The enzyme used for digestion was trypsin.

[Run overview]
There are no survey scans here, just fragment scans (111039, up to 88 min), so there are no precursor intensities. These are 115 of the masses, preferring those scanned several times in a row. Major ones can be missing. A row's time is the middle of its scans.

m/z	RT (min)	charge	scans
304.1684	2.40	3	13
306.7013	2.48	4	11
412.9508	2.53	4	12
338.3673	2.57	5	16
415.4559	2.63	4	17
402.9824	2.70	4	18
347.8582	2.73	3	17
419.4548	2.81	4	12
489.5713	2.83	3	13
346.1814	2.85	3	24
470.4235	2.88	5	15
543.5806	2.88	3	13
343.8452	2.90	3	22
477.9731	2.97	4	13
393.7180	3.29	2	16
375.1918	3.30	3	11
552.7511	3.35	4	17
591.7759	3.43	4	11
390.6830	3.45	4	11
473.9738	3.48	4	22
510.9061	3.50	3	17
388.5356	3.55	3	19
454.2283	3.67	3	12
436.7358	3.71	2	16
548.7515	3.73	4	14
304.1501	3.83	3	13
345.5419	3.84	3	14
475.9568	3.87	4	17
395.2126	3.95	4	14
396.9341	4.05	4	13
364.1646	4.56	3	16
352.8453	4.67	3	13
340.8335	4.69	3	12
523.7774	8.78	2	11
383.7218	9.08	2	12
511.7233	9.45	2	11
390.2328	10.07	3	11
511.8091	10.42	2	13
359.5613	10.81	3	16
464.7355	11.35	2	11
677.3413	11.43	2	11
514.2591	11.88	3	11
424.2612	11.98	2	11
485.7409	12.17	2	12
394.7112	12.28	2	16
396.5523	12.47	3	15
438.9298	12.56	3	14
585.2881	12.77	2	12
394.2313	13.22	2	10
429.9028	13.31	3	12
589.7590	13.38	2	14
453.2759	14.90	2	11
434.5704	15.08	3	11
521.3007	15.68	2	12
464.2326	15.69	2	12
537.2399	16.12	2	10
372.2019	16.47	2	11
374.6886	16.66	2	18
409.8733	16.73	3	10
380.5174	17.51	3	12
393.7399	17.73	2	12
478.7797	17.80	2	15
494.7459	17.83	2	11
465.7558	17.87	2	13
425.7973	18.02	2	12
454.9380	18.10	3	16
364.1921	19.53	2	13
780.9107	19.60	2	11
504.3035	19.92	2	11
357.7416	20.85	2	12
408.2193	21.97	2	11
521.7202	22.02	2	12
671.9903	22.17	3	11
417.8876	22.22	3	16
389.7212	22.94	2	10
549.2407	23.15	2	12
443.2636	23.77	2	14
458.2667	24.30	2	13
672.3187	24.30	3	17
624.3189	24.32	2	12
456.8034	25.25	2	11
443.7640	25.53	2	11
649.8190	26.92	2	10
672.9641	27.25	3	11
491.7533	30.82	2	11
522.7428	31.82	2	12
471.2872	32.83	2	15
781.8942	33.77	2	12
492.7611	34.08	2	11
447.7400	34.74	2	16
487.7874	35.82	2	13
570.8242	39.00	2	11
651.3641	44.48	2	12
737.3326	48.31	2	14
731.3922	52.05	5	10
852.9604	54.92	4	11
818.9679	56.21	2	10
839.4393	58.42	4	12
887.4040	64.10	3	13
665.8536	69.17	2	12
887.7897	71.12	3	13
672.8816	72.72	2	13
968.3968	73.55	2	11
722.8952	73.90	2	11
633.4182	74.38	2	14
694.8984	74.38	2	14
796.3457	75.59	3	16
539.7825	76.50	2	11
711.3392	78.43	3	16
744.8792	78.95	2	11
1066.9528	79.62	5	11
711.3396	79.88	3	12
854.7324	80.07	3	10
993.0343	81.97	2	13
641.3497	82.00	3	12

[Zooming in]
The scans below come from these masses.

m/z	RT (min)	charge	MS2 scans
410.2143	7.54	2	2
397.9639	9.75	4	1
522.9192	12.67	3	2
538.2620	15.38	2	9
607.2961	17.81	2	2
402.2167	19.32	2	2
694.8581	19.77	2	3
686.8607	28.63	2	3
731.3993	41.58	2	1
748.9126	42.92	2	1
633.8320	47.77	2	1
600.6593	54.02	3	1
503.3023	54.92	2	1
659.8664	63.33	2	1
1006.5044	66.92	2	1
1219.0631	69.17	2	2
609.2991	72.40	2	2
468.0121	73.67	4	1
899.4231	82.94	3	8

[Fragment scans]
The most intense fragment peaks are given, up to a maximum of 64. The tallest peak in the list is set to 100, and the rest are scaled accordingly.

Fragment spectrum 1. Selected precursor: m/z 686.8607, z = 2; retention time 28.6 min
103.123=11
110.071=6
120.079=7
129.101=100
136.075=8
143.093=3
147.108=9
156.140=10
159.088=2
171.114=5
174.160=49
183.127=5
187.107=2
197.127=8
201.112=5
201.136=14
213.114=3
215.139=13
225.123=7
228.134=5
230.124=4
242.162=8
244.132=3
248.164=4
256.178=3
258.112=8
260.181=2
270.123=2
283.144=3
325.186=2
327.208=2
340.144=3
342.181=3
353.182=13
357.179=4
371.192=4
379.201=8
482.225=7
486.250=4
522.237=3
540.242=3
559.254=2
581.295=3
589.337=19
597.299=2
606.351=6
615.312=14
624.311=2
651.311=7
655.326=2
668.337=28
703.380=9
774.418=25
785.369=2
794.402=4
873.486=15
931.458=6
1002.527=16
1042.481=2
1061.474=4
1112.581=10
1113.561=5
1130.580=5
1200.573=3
Call: ELQEVANPIMTK
Confidence in the match: high
Explained peaks: 129.101 (y1-H2O); 215.139 (a2); 225.123 (b2-H2O); 248.164 (y2); 325.186 (NPI internal); 342.181 (PIM internal); 353.182 (b3-H2O); 357.179 (QEV internal); 371.192 (b3); 379.201 (y3); 482.225 (b4-H2O); 581.295 (b5-H2O); 589.337 (y5); 703.380 (y6); 774.418 (y7); 873.486 (y8); 1002.527 (y9); 1112.581 (y10-H2O); 1113.561 (y10-NH3); 1130.580 (y10)

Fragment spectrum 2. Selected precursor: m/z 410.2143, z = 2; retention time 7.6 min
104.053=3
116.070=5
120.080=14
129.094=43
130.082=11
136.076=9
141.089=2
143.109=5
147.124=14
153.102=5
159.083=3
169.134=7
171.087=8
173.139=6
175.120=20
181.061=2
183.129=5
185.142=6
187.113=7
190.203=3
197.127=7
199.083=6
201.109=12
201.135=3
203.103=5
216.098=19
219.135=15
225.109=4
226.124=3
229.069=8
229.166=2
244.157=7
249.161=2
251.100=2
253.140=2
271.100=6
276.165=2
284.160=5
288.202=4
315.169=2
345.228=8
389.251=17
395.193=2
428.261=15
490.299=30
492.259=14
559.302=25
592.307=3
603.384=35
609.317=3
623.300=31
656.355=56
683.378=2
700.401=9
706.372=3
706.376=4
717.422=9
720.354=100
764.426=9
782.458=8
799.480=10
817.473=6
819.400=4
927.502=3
Call: VPMM[Oxidation]GIR
Confidence in the match: high
Explained peaks: 104.053 (immonium M); 169.134 (a2); 175.120 (y1); 197.127 (b2); 288.202 (y2); 345.228 (y3); 428.261 (y4-CH4SO); 492.259 (y4); 559.302 (y5-CH4SO); 623.300 (y5); 656.355 (y6-CH4SO); 720.354 (y6)

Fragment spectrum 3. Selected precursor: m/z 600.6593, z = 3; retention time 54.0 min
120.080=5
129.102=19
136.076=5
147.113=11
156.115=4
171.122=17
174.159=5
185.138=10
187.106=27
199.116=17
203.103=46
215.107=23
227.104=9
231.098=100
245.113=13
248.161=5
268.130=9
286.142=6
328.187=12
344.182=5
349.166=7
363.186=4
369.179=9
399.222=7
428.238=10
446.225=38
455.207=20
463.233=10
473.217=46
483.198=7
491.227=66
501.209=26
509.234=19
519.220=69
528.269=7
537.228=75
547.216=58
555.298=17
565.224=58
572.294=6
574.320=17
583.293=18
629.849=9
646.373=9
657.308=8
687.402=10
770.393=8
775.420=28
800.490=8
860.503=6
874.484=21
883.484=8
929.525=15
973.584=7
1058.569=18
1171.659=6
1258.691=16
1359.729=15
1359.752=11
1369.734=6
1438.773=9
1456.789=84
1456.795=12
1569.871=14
Call: TEIPTSLEELLKPSDK
Confidence in the match: high
Explained peaks: 129.102 (y1-H2O); 147.113 (y1); 203.103 (a2); 231.098 (b2); 245.113 (y2-NH3); 268.130 (PTS-H2O internal); 286.142 (PTS internal); 344.182 (b3); 399.222 (IPTS internal); 446.225 (y4); 528.269 (PTSLE internal); 574.320 (y5); 629.849 (y11++); 657.308 (PTSLEE internal); 687.402 (y6); 800.490 (y7); 929.525 (y8); 1058.569 (y9); 1171.659 (y10); 1258.691 (y11); 1359.729 (y12); 1438.773 (y13-H2O); 1456.789 (y13); 1569.871 (y14)

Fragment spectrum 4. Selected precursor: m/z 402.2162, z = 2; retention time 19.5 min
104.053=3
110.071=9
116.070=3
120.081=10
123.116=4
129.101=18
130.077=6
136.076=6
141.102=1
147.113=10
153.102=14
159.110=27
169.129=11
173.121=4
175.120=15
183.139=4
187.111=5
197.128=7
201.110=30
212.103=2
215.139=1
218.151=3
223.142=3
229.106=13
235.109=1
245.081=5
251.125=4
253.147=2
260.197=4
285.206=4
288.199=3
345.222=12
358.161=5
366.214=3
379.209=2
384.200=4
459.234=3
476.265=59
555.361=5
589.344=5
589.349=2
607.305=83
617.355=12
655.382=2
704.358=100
Relative to scan 2, the neutral mass is about 16.00 Da lighter. The peaks in common include scan 2's b2, y1, y2 and y3. Shifted by that mass: scan 2's y4 to 476.265, y5 to 607.305, y6 to 704.358.
Call: VPMMGIR
Confidence in the match: high
Explained peaks: 104.053 (immonium M); 175.120 (y1); 197.128 (b2); 288.199 (y2); 345.222 (y3); 459.234 (y4-NH3); 476.265 (y4); 607.305 (y5); 704.358 (y6)

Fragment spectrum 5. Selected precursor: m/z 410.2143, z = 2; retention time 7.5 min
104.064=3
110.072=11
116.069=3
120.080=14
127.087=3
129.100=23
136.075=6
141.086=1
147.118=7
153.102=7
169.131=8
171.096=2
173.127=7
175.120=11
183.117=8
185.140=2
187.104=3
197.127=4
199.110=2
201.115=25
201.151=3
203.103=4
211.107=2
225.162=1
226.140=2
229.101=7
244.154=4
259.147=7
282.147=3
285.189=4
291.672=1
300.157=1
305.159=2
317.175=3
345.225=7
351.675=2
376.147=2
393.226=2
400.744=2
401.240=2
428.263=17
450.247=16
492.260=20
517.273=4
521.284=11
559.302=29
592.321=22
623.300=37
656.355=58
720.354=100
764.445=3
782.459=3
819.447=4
Same precursor as scan 2 and at about the same time. The peaks in common include that scan's b2, y1, y3, y4, y5 and y6.
Call: VPMM[Oxidation]GIR
Confidence in the match: high
Explained peaks: 169.131 (a2); 175.120 (y1); 197.127 (b2); 345.225 (y3); 428.263 (y4-CH4SO); 492.260 (y4); 559.302 (y5-CH4SO); 623.300 (y5); 656.355 (y6-CH4SO); 720.354 (y6)

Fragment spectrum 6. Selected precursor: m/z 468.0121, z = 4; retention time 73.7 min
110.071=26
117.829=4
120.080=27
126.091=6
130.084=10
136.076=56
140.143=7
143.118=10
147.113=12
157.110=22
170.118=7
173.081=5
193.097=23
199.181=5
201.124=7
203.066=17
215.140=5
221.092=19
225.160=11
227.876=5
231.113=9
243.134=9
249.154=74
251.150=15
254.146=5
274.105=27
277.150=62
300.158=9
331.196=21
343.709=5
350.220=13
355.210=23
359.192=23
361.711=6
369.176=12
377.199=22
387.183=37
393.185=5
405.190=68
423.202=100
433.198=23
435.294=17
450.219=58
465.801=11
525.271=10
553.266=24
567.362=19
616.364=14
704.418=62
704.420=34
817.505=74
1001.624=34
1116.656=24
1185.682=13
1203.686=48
Call: YLEFISDAIIHVLHAK
Confidence in the match: high
Explained peaks: 110.071 (immonium H); 120.080 (immonium F); 136.076 (immonium Y); 147.113 (y1); 201.124 (y2-NH3); 274.105 (SDA internal); 300.158 (DAI internal); 350.220 (IHV internal); 355.210 (y3); 465.801 (y8++); 525.271 (a4); 553.266 (b4); 567.362 (y5); 704.420 (y6); 817.505 (y7); 1001.624 (y9); 1116.656 (y10); 1185.682 (y11-H2O); 1203.686 (y11)

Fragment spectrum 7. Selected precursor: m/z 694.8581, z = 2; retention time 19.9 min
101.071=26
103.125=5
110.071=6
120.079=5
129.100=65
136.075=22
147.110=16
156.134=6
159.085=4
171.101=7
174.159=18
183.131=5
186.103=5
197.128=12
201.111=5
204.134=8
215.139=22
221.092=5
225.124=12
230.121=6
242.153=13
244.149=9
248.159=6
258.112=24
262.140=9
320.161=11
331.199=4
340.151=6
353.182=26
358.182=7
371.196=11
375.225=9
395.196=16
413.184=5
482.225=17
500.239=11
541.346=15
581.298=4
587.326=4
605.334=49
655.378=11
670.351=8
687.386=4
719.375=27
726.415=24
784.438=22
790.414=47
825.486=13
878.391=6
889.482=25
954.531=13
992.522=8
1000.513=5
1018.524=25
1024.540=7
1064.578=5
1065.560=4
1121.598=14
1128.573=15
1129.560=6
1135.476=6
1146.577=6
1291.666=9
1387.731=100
Against scan 1, the neutral mass is about 15.99 Da heavier. Shared peaks include that scan's b3 and y2. Shifted by that mass: scan 1's y3 to 395.196, y5 to 605.334, y6 to 719.375, y7 to 790.414, y8 to 889.482.
Call: ELQEVANPIM[Oxidation]TK
Confidence in the match: high
Explained peaks: 101.071 (immonium Q); 147.110 (y1); 215.139 (a2); 225.124 (b2-H2O); 248.159 (y2); 331.199 (y3-CH4SO); 353.182 (b3-H2O); 358.182 (PIM[Oxidation] internal); 371.196 (b3); 395.196 (y3); 482.225 (b4-H2O); 500.239 (b4); 581.298 (b5-H2O); 587.326 (y5-H2O); 605.334 (y5); 655.378 (y6-CH4SO); 670.351 (b6); 719.375 (y6); 726.415 (y7-CH4SO); 790.414 (y7); 825.486 (y8-CH4SO); 889.482 (y8); 954.531 (y9-CH4SO); 1000.513 (y9-H2O); 1018.524 (y9); 1128.573 (y10-H2O); 1129.560 (y10-NH3); 1146.577 (y10)

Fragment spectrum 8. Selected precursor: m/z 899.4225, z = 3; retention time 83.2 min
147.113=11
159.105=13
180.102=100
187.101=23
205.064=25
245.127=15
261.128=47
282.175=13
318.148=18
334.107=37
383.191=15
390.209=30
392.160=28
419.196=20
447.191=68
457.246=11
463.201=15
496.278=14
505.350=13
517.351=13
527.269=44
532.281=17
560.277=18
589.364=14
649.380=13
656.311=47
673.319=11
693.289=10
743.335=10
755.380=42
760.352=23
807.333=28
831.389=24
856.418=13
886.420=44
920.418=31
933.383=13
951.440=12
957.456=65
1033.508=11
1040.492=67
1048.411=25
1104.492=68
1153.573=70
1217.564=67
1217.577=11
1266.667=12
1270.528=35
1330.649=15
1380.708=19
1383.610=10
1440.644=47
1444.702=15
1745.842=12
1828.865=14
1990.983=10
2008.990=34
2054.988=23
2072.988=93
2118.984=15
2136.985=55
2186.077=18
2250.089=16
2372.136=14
Call: IMGELPFM[Dioxidation]ATENIIM[Oxidation]AMVEHGASR
Confidence in the match: low
Not ruled out: IM[Oxidation]GELPFM[Dioxidation]ATENIIMAMVEHGASR (very low); IM[Dioxidation]GELPFMATENIIM[Oxidation]AMVEHGASR (very low)
Explained peaks (first sequence): 390.209 (y4); 463.201 (IM[Oxidation]AM internal); 527.269 (y5); 656.311 (y6); 755.380 (y7); 886.420 (y8); 951.440 (b8); 957.456 (y9); 1040.492 (y10-CH4SO); 1104.492 (y10); 1153.573 (y11-CH4SO); 1217.564 (y22-H2O++); 1217.577 (y11); 1266.667 (y12-CH4SO); 1330.649 (y12); 1380.708 (y13-CH4SO); 1444.702 (y13); 1745.842 (y16)

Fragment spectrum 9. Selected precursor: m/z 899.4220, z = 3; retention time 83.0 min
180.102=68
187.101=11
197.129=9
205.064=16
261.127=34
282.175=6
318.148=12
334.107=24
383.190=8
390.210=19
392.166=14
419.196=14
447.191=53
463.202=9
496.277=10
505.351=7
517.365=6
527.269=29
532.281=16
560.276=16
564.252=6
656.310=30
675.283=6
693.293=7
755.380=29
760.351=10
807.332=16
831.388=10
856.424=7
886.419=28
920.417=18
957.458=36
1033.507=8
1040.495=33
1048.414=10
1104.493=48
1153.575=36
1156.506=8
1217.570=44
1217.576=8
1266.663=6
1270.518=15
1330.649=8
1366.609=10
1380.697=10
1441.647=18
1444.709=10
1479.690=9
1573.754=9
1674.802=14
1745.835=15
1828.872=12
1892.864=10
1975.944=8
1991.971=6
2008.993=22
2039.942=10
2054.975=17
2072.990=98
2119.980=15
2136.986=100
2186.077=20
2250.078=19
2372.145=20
Call: IM[Dioxidation]GELPFMATENIIM[Oxidation]AMVEHGASR
Confidence in the match: low
Not ruled out: IMGELPFM[Dioxidation]ATENIIM[Oxidation]AMVEHGASR (low)
Explained peaks (first sequence): 390.210 (y4); 463.202 (IM[Oxidation]AM internal); 527.269 (y5); 656.310 (y6); 755.380 (y7); 886.419 (y8); 957.458 (y9); 1040.495 (y10-CH4SO); 1104.493 (y10); 1153.575 (y11-CH4SO); 1217.576 (y11); 1266.663 (y12-CH4SO); 1366.609 (b12); 1444.709 (y13); 1479.690 (b13); 1573.754 (y14); 1674.802 (y15); 1745.835 (y16)

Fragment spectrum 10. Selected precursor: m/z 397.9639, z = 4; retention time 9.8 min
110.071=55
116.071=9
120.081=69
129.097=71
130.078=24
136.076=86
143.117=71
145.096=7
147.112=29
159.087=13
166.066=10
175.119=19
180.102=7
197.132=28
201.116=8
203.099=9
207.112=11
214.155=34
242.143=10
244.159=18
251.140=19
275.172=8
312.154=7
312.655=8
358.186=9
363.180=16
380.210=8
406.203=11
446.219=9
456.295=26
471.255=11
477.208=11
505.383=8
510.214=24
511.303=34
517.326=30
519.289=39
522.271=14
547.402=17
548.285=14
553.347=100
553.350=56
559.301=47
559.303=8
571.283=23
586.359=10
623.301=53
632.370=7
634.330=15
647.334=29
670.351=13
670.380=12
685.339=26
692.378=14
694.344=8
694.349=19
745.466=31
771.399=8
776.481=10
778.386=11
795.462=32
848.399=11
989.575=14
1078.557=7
Call: KNDIYIATVSEAHK
Confidence in the match: fairly high
Explained peaks: 110.071 (immonium H); 136.076 (immonium Y); 147.112 (y1); 471.255 (b4); 571.283 (y5); 670.351 (y6); 771.399 (y7)

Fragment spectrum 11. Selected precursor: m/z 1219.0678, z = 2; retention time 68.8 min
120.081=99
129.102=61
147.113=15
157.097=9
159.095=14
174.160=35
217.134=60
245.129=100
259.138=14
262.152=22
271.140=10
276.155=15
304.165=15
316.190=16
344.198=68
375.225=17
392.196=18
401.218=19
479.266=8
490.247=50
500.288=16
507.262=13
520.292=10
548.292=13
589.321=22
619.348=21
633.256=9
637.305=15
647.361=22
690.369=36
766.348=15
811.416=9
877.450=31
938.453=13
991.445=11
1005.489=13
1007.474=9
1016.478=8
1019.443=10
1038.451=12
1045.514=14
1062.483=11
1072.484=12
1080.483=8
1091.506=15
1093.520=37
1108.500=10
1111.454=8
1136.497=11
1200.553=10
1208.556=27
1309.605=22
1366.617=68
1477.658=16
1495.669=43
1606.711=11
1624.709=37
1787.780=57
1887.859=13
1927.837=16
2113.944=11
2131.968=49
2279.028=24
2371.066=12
Call: GVFPFVYDESSDSEWTVDVEK as its M+2 isotope
Confidence in the match: fairly high
Explained peaks: 120.081 (immonium F); 129.102 (a2); 147.113 (y1); 157.097 (b2); 276.155 (y2); 304.165 (b3); 344.198 (VFP internal); 375.225 (y3); 392.196 (FPF internal); 401.218 (b4); 490.247 (y4); 507.262 (PFVY internal); 520.292 (a5); 548.292 (b5); 589.321 (y5); 647.361 (b6); 690.369 (y6); 1005.489 (y8); 1927.837 (b17-H2O); 2113.944 (y18-H2O); 2131.968 (y18); 2279.028 (y19)

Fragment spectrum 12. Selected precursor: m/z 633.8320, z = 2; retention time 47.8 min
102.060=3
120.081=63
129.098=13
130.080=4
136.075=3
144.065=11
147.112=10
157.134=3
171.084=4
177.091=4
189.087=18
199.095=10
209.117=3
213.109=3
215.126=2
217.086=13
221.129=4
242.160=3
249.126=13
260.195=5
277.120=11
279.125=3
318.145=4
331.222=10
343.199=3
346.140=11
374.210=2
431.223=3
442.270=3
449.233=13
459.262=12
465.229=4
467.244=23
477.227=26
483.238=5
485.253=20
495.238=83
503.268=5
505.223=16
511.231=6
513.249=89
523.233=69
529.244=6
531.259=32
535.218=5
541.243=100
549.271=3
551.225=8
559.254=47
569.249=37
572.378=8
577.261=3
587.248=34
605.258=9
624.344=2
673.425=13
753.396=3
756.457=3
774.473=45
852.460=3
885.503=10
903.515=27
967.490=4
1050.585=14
Call: DTFETTLQALK
Confidence in the match: high
Explained peaks: 120.081 (immonium F); 147.112 (y1); 189.087 (a2); 260.195 (y2); 343.199 (TLQ internal); 346.140 (b3-H2O); 442.270 (y4-NH3); 572.378 (y5); 673.425 (y6); 756.457 (y7-H2O); 774.473 (y7); 885.503 (y8-H2O); 903.515 (y8); 1050.585 (y9)

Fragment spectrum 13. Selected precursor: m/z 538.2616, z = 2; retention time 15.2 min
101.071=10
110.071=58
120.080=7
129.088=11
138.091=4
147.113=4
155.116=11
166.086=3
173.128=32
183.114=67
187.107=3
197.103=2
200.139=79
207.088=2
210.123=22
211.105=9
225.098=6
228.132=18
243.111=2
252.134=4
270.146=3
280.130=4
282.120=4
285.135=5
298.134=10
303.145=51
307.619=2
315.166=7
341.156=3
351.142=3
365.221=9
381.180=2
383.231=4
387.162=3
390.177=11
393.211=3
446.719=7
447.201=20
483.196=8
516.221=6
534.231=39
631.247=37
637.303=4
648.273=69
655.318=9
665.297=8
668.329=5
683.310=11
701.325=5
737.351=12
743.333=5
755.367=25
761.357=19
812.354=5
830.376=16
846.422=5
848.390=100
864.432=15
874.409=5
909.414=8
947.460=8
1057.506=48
Call: none found

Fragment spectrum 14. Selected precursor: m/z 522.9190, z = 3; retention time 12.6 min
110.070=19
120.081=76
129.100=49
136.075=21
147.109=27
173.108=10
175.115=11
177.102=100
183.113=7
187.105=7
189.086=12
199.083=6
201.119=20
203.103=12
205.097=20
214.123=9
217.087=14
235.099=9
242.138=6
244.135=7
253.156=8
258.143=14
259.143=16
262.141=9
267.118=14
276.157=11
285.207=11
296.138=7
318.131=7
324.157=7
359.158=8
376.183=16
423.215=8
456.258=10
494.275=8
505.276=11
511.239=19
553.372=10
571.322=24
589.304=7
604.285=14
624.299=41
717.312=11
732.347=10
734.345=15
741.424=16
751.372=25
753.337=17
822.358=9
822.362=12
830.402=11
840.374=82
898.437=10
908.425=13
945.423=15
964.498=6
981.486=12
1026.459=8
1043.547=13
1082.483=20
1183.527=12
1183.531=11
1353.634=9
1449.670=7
Call: VNAVTHDLYYDEK
Confidence in the match: high
Explained peaks: 110.070 (immonium H); 136.075 (immonium Y); 214.123 (b2); 258.143 (y2-H2O); 276.157 (y2); 359.158 (y5++); 717.312 (y5); 734.345 (y12++); 830.402 (y6); 945.423 (y7); 1082.483 (y8); 1183.527 (y9); 1353.634 (y11); 1449.670 (y12-H2O)

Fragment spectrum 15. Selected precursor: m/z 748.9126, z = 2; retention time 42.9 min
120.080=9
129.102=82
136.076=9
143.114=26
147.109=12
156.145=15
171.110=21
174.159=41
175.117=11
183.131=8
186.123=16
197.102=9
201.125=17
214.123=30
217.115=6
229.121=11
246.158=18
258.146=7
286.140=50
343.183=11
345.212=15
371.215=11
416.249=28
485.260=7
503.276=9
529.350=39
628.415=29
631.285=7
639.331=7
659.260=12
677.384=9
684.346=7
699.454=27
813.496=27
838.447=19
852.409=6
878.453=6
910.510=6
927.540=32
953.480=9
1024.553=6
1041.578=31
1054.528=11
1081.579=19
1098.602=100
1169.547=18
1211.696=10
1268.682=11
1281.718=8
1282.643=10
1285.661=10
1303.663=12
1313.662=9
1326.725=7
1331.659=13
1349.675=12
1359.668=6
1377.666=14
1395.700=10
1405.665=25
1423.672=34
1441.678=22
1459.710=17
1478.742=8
Call: GLDLGNNNAVLAVAR
Confidence in the match: high
Explained peaks: 171.110 (b2); 175.117 (y1); 246.158 (y2); 258.146 (a3); 286.140 (b3); 529.350 (y5); 628.415 (y6); 699.454 (y7); 813.496 (y8); 910.510 (y9-NH3); 927.540 (y9); 1024.553 (y10-NH3); 1041.578 (y10); 1081.579 (b11); 1098.602 (y11); 1211.696 (y12); 1326.725 (y13)

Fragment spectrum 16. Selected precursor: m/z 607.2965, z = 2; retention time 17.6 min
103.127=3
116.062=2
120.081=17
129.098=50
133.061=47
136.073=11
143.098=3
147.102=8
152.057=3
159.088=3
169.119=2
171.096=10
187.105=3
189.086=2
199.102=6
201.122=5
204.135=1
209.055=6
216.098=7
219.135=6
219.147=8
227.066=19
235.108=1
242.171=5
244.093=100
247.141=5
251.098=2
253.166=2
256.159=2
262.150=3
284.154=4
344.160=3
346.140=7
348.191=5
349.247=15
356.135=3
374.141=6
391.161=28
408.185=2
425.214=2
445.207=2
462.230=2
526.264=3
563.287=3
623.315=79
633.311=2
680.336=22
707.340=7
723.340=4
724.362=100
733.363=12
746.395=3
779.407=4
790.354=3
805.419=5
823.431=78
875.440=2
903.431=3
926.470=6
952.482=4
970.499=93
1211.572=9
Call: DQFVTPTYSR
Confidence in the match: high
Explained peaks: 120.081 (immonium F); 136.073 (immonium Y); 201.122 (VT internal); 216.098 (a2); 227.066 (b2-NH3); 244.093 (b2); 262.150 (y2); 348.191 (FVT internal); 391.161 (b3); 408.185 (y3-NH3); 425.214 (y3); 526.264 (y4); 623.315 (y5); 707.340 (y6-NH3); 724.362 (y6); 805.419 (y7-H2O); 823.431 (y7); 952.482 (y8-H2O); 970.499 (y8)

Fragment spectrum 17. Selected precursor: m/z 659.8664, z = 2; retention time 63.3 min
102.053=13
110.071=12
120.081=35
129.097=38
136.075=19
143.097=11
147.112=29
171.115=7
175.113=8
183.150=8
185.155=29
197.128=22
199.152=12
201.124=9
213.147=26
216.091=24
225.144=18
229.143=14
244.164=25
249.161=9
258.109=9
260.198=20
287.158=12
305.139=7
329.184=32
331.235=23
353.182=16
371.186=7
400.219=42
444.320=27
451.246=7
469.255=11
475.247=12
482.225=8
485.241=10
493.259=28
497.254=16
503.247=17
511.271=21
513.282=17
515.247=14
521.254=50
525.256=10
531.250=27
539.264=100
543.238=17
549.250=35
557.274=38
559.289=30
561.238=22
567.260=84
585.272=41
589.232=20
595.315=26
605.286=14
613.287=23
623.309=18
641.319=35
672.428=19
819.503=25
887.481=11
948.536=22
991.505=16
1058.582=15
Call: ELQEFLDLAIK
Confidence in the match: high
Explained peaks: 102.053 (a1); 120.081 (immonium F); 147.112 (y1); 260.198 (y2); 331.235 (y3); 353.182 (b3-H2O); 371.186 (b3); 444.320 (y4); 482.225 (b4-H2O); 672.428 (y6); 819.503 (y7); 948.536 (y8); 1058.582 (y9-H2O)

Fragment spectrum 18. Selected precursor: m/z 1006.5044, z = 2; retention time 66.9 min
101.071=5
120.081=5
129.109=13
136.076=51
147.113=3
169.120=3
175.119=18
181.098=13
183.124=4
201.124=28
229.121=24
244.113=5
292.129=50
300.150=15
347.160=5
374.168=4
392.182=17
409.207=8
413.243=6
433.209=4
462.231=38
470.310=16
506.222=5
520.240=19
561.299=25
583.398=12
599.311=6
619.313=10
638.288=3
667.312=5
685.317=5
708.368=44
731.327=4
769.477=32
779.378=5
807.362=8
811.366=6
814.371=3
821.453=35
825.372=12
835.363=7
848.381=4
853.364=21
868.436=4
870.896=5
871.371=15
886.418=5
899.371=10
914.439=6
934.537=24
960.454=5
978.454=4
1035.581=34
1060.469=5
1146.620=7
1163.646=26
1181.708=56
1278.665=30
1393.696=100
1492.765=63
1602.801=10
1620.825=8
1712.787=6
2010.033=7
Call: DIYQVDDQTLLFVATDR
Confidence in the match: high
Explained peaks: 101.071 (immonium Q); 120.081 (immonium F); 136.076 (immonium Y); 175.119 (y1); 201.124 (a2); 229.121 (b2); 292.129 (YQ internal); 374.168 (b3-H2O); 392.182 (b3); 462.231 (y4); 506.222 (YQVD internal); 520.240 (b4); 561.299 (y5); 619.313 (b5); 708.368 (y6); 821.453 (y7); 934.537 (y8); 1035.581 (y9); 1146.620 (y10-NH3); 1163.646 (y10); 1278.665 (y11); 1393.696 (y12); 1492.765 (y13); 1602.801 (y14-H2O); 1620.825 (y14)

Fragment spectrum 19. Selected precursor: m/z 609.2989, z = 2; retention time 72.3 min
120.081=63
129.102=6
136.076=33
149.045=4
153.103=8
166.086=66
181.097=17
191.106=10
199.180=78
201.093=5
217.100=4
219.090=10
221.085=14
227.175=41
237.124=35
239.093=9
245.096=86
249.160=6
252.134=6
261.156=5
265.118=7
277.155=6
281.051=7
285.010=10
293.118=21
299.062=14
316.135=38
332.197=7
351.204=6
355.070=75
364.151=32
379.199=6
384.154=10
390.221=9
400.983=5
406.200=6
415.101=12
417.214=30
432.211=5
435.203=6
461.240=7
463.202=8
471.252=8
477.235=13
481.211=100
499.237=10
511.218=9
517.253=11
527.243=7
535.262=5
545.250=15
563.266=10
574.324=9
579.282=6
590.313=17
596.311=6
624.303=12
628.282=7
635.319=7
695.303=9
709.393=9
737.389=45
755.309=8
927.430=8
Call: LLYEAFPM[Oxidation]AF
Confidence in the match: fairly high
Not ruled out: LLYEAFP[Oxidation]MAF (very low)
Explained peaks (first sequence): 120.081 (immonium F); 136.076 (immonium Y); 166.086 (y1); 199.180 (a2); 217.100 (PM[Oxidation]-CO internal); 227.175 (b2); 237.124 (y2); 245.096 (PM[Oxidation] internal); 249.160 (LY-CO internal); 277.155 (LY internal); 316.135 (PM[Oxidation]A internal); 364.151 (YEA internal); 406.200 (LYE internal); 417.214 (y4-CH4SO); 463.202 (y4-H2O); 477.235 (LYEA internal); 481.211 (y4); 511.218 (YEAF internal); 590.313 (b5); 628.282 (y5); 635.319 (y6-CH4SO); 709.393 (a6); 737.389 (b6); 927.430 (y8-CH4SO)

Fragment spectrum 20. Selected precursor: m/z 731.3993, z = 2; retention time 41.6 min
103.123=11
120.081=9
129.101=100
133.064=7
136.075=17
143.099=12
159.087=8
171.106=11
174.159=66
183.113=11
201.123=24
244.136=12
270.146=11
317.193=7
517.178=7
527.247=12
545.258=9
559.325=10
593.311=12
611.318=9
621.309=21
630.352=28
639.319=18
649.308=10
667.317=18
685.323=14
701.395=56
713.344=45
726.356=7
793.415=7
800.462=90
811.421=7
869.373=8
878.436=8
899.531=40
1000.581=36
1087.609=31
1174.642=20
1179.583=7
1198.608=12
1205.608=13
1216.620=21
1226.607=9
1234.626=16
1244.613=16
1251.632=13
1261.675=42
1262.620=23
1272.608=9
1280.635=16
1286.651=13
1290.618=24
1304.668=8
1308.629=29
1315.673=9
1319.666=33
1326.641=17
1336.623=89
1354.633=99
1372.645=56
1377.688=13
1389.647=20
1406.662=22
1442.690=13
Call: VTSSSTVVAALEAAR
Confidence in the match: high
Explained peaks: 183.113 (b2-H2O); 201.123 (b2); 270.146 (b3-H2O); 317.193 (y3); 545.258 (b6-H2O); 559.325 (y5); 630.352 (y6); 701.395 (y7); 800.462 (y8); 899.531 (y9); 1000.581 (y10); 1087.609 (y11); 1174.642 (y12); 1261.675 (y13)

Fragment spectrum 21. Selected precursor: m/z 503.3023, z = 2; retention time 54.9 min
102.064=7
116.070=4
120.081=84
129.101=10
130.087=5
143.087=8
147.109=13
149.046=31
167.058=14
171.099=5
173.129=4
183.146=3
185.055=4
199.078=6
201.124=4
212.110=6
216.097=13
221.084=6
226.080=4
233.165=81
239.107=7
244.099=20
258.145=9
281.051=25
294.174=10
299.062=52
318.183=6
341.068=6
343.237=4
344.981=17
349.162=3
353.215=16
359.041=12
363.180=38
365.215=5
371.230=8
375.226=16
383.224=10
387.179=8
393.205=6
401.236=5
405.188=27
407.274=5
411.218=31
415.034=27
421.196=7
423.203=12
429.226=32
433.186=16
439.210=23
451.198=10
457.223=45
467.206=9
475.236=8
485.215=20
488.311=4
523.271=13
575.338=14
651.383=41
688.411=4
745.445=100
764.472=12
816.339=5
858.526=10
Call: FIGLSILDK
Confidence in the match: high
Explained peaks: 120.081 (immonium F); 129.101 (y1-H2O); 130.087 (y1-NH3); 233.165 (a2); 258.145 (GLS internal); 318.183 (b3); 371.230 (IGLS internal); 375.226 (y3); 488.311 (y4); 575.338 (y5); 688.411 (y6); 745.445 (y7); 858.526 (y8)

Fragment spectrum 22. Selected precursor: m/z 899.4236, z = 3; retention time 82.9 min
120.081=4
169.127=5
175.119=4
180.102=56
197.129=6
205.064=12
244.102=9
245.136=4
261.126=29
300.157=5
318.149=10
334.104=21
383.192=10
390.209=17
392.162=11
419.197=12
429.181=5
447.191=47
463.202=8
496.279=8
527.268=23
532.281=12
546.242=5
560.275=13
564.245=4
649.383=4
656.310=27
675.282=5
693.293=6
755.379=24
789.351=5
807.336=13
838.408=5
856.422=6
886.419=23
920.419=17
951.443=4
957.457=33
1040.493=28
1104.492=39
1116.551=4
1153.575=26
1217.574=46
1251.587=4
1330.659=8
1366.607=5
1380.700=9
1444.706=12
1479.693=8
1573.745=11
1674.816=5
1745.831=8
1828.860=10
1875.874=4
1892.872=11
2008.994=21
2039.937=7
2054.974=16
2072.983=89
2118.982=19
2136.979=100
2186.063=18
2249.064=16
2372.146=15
Call: IMGELPFM[Dioxidation]ATENIIM[Oxidation]AMVEHGASR
Confidence in the match: medium
Not ruled out: IM[Dioxidation]GELPFMATENIIM[Oxidation]AMVEHGASR (very low)
Explained peaks (first sequence): 120.081 (immonium F); 175.119 (y1); 300.157 (GEL internal); 390.209 (y4); 463.202 (IM[Oxidation]AM internal); 527.268 (y5); 656.310 (y6); 755.379 (y7); 886.419 (y8); 957.457 (y9); 1040.493 (y10-CH4SO); 1104.492 (y10); 1153.575 (y11-CH4SO); 1217.574 (y11); 1330.659 (y12); 1366.607 (b12); 1380.700 (y13-CH4SO); 1444.706 (y13); 1479.693 (b13); 1573.745 (y14); 1745.831 (y16)

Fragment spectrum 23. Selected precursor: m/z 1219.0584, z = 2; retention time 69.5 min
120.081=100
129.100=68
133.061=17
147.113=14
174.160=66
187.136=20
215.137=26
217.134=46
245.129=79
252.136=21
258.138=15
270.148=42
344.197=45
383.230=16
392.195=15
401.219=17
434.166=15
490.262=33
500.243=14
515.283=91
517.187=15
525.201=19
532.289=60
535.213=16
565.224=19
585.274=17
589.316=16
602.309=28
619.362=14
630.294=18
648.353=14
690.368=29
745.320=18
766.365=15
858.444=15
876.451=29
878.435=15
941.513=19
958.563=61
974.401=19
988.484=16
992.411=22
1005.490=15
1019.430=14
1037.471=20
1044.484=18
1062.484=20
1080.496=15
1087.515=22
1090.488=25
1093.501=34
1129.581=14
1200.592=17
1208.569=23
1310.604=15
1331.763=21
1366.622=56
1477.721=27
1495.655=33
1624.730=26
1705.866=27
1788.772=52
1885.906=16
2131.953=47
Call: GVFPFVYDESSDSEWTVDVEK as its M+2 isotope
Confidence in the match: fairly high
Explained peaks: 120.081 (immonium F); 129.100 (a2); 147.113 (y1); 344.197 (VFP internal); 392.195 (FPF internal); 401.219 (b4); 589.316 (y5); 690.368 (y6); 858.444 (y7-H2O); 876.451 (y7); 1005.490 (y8); 1788.772 (y15); 2131.953 (y18)

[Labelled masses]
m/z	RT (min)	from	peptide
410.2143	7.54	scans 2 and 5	VPMM[Oxidation]GIR
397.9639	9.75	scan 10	KNDIYIATVSEAHK
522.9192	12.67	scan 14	VNAVTHDLYYDEK
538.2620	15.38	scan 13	unlabelled
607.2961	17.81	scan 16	DQFVTPTYSR
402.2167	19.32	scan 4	VPMMGIR
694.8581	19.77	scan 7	ELQEVANPIM[Oxidation]TK
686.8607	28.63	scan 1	ELQEVANPIMTK
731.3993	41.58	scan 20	VTSSSTVVAALEAAR
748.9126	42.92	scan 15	GLDLGNNNAVLAVAR
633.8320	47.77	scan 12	DTFETTLQALK
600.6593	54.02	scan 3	TEIPTSLEELLKPSDK
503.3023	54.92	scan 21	FIGLSILDK
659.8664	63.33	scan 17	ELQEFLDLAIK
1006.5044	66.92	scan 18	DIYQVDDQTLLFVATDR
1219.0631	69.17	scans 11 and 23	GVFPFVYDESSDSEWTVDVEK as its M+2 isotope
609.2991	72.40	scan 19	LLYEAFPM[Oxidation]AF (site uncertain)
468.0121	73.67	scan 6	YLEFISDAIIHVLHAK
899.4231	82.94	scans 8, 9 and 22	IMGELPFM[Dioxidation]ATENIIM[Oxidation]AMVEHGASR (uncertain)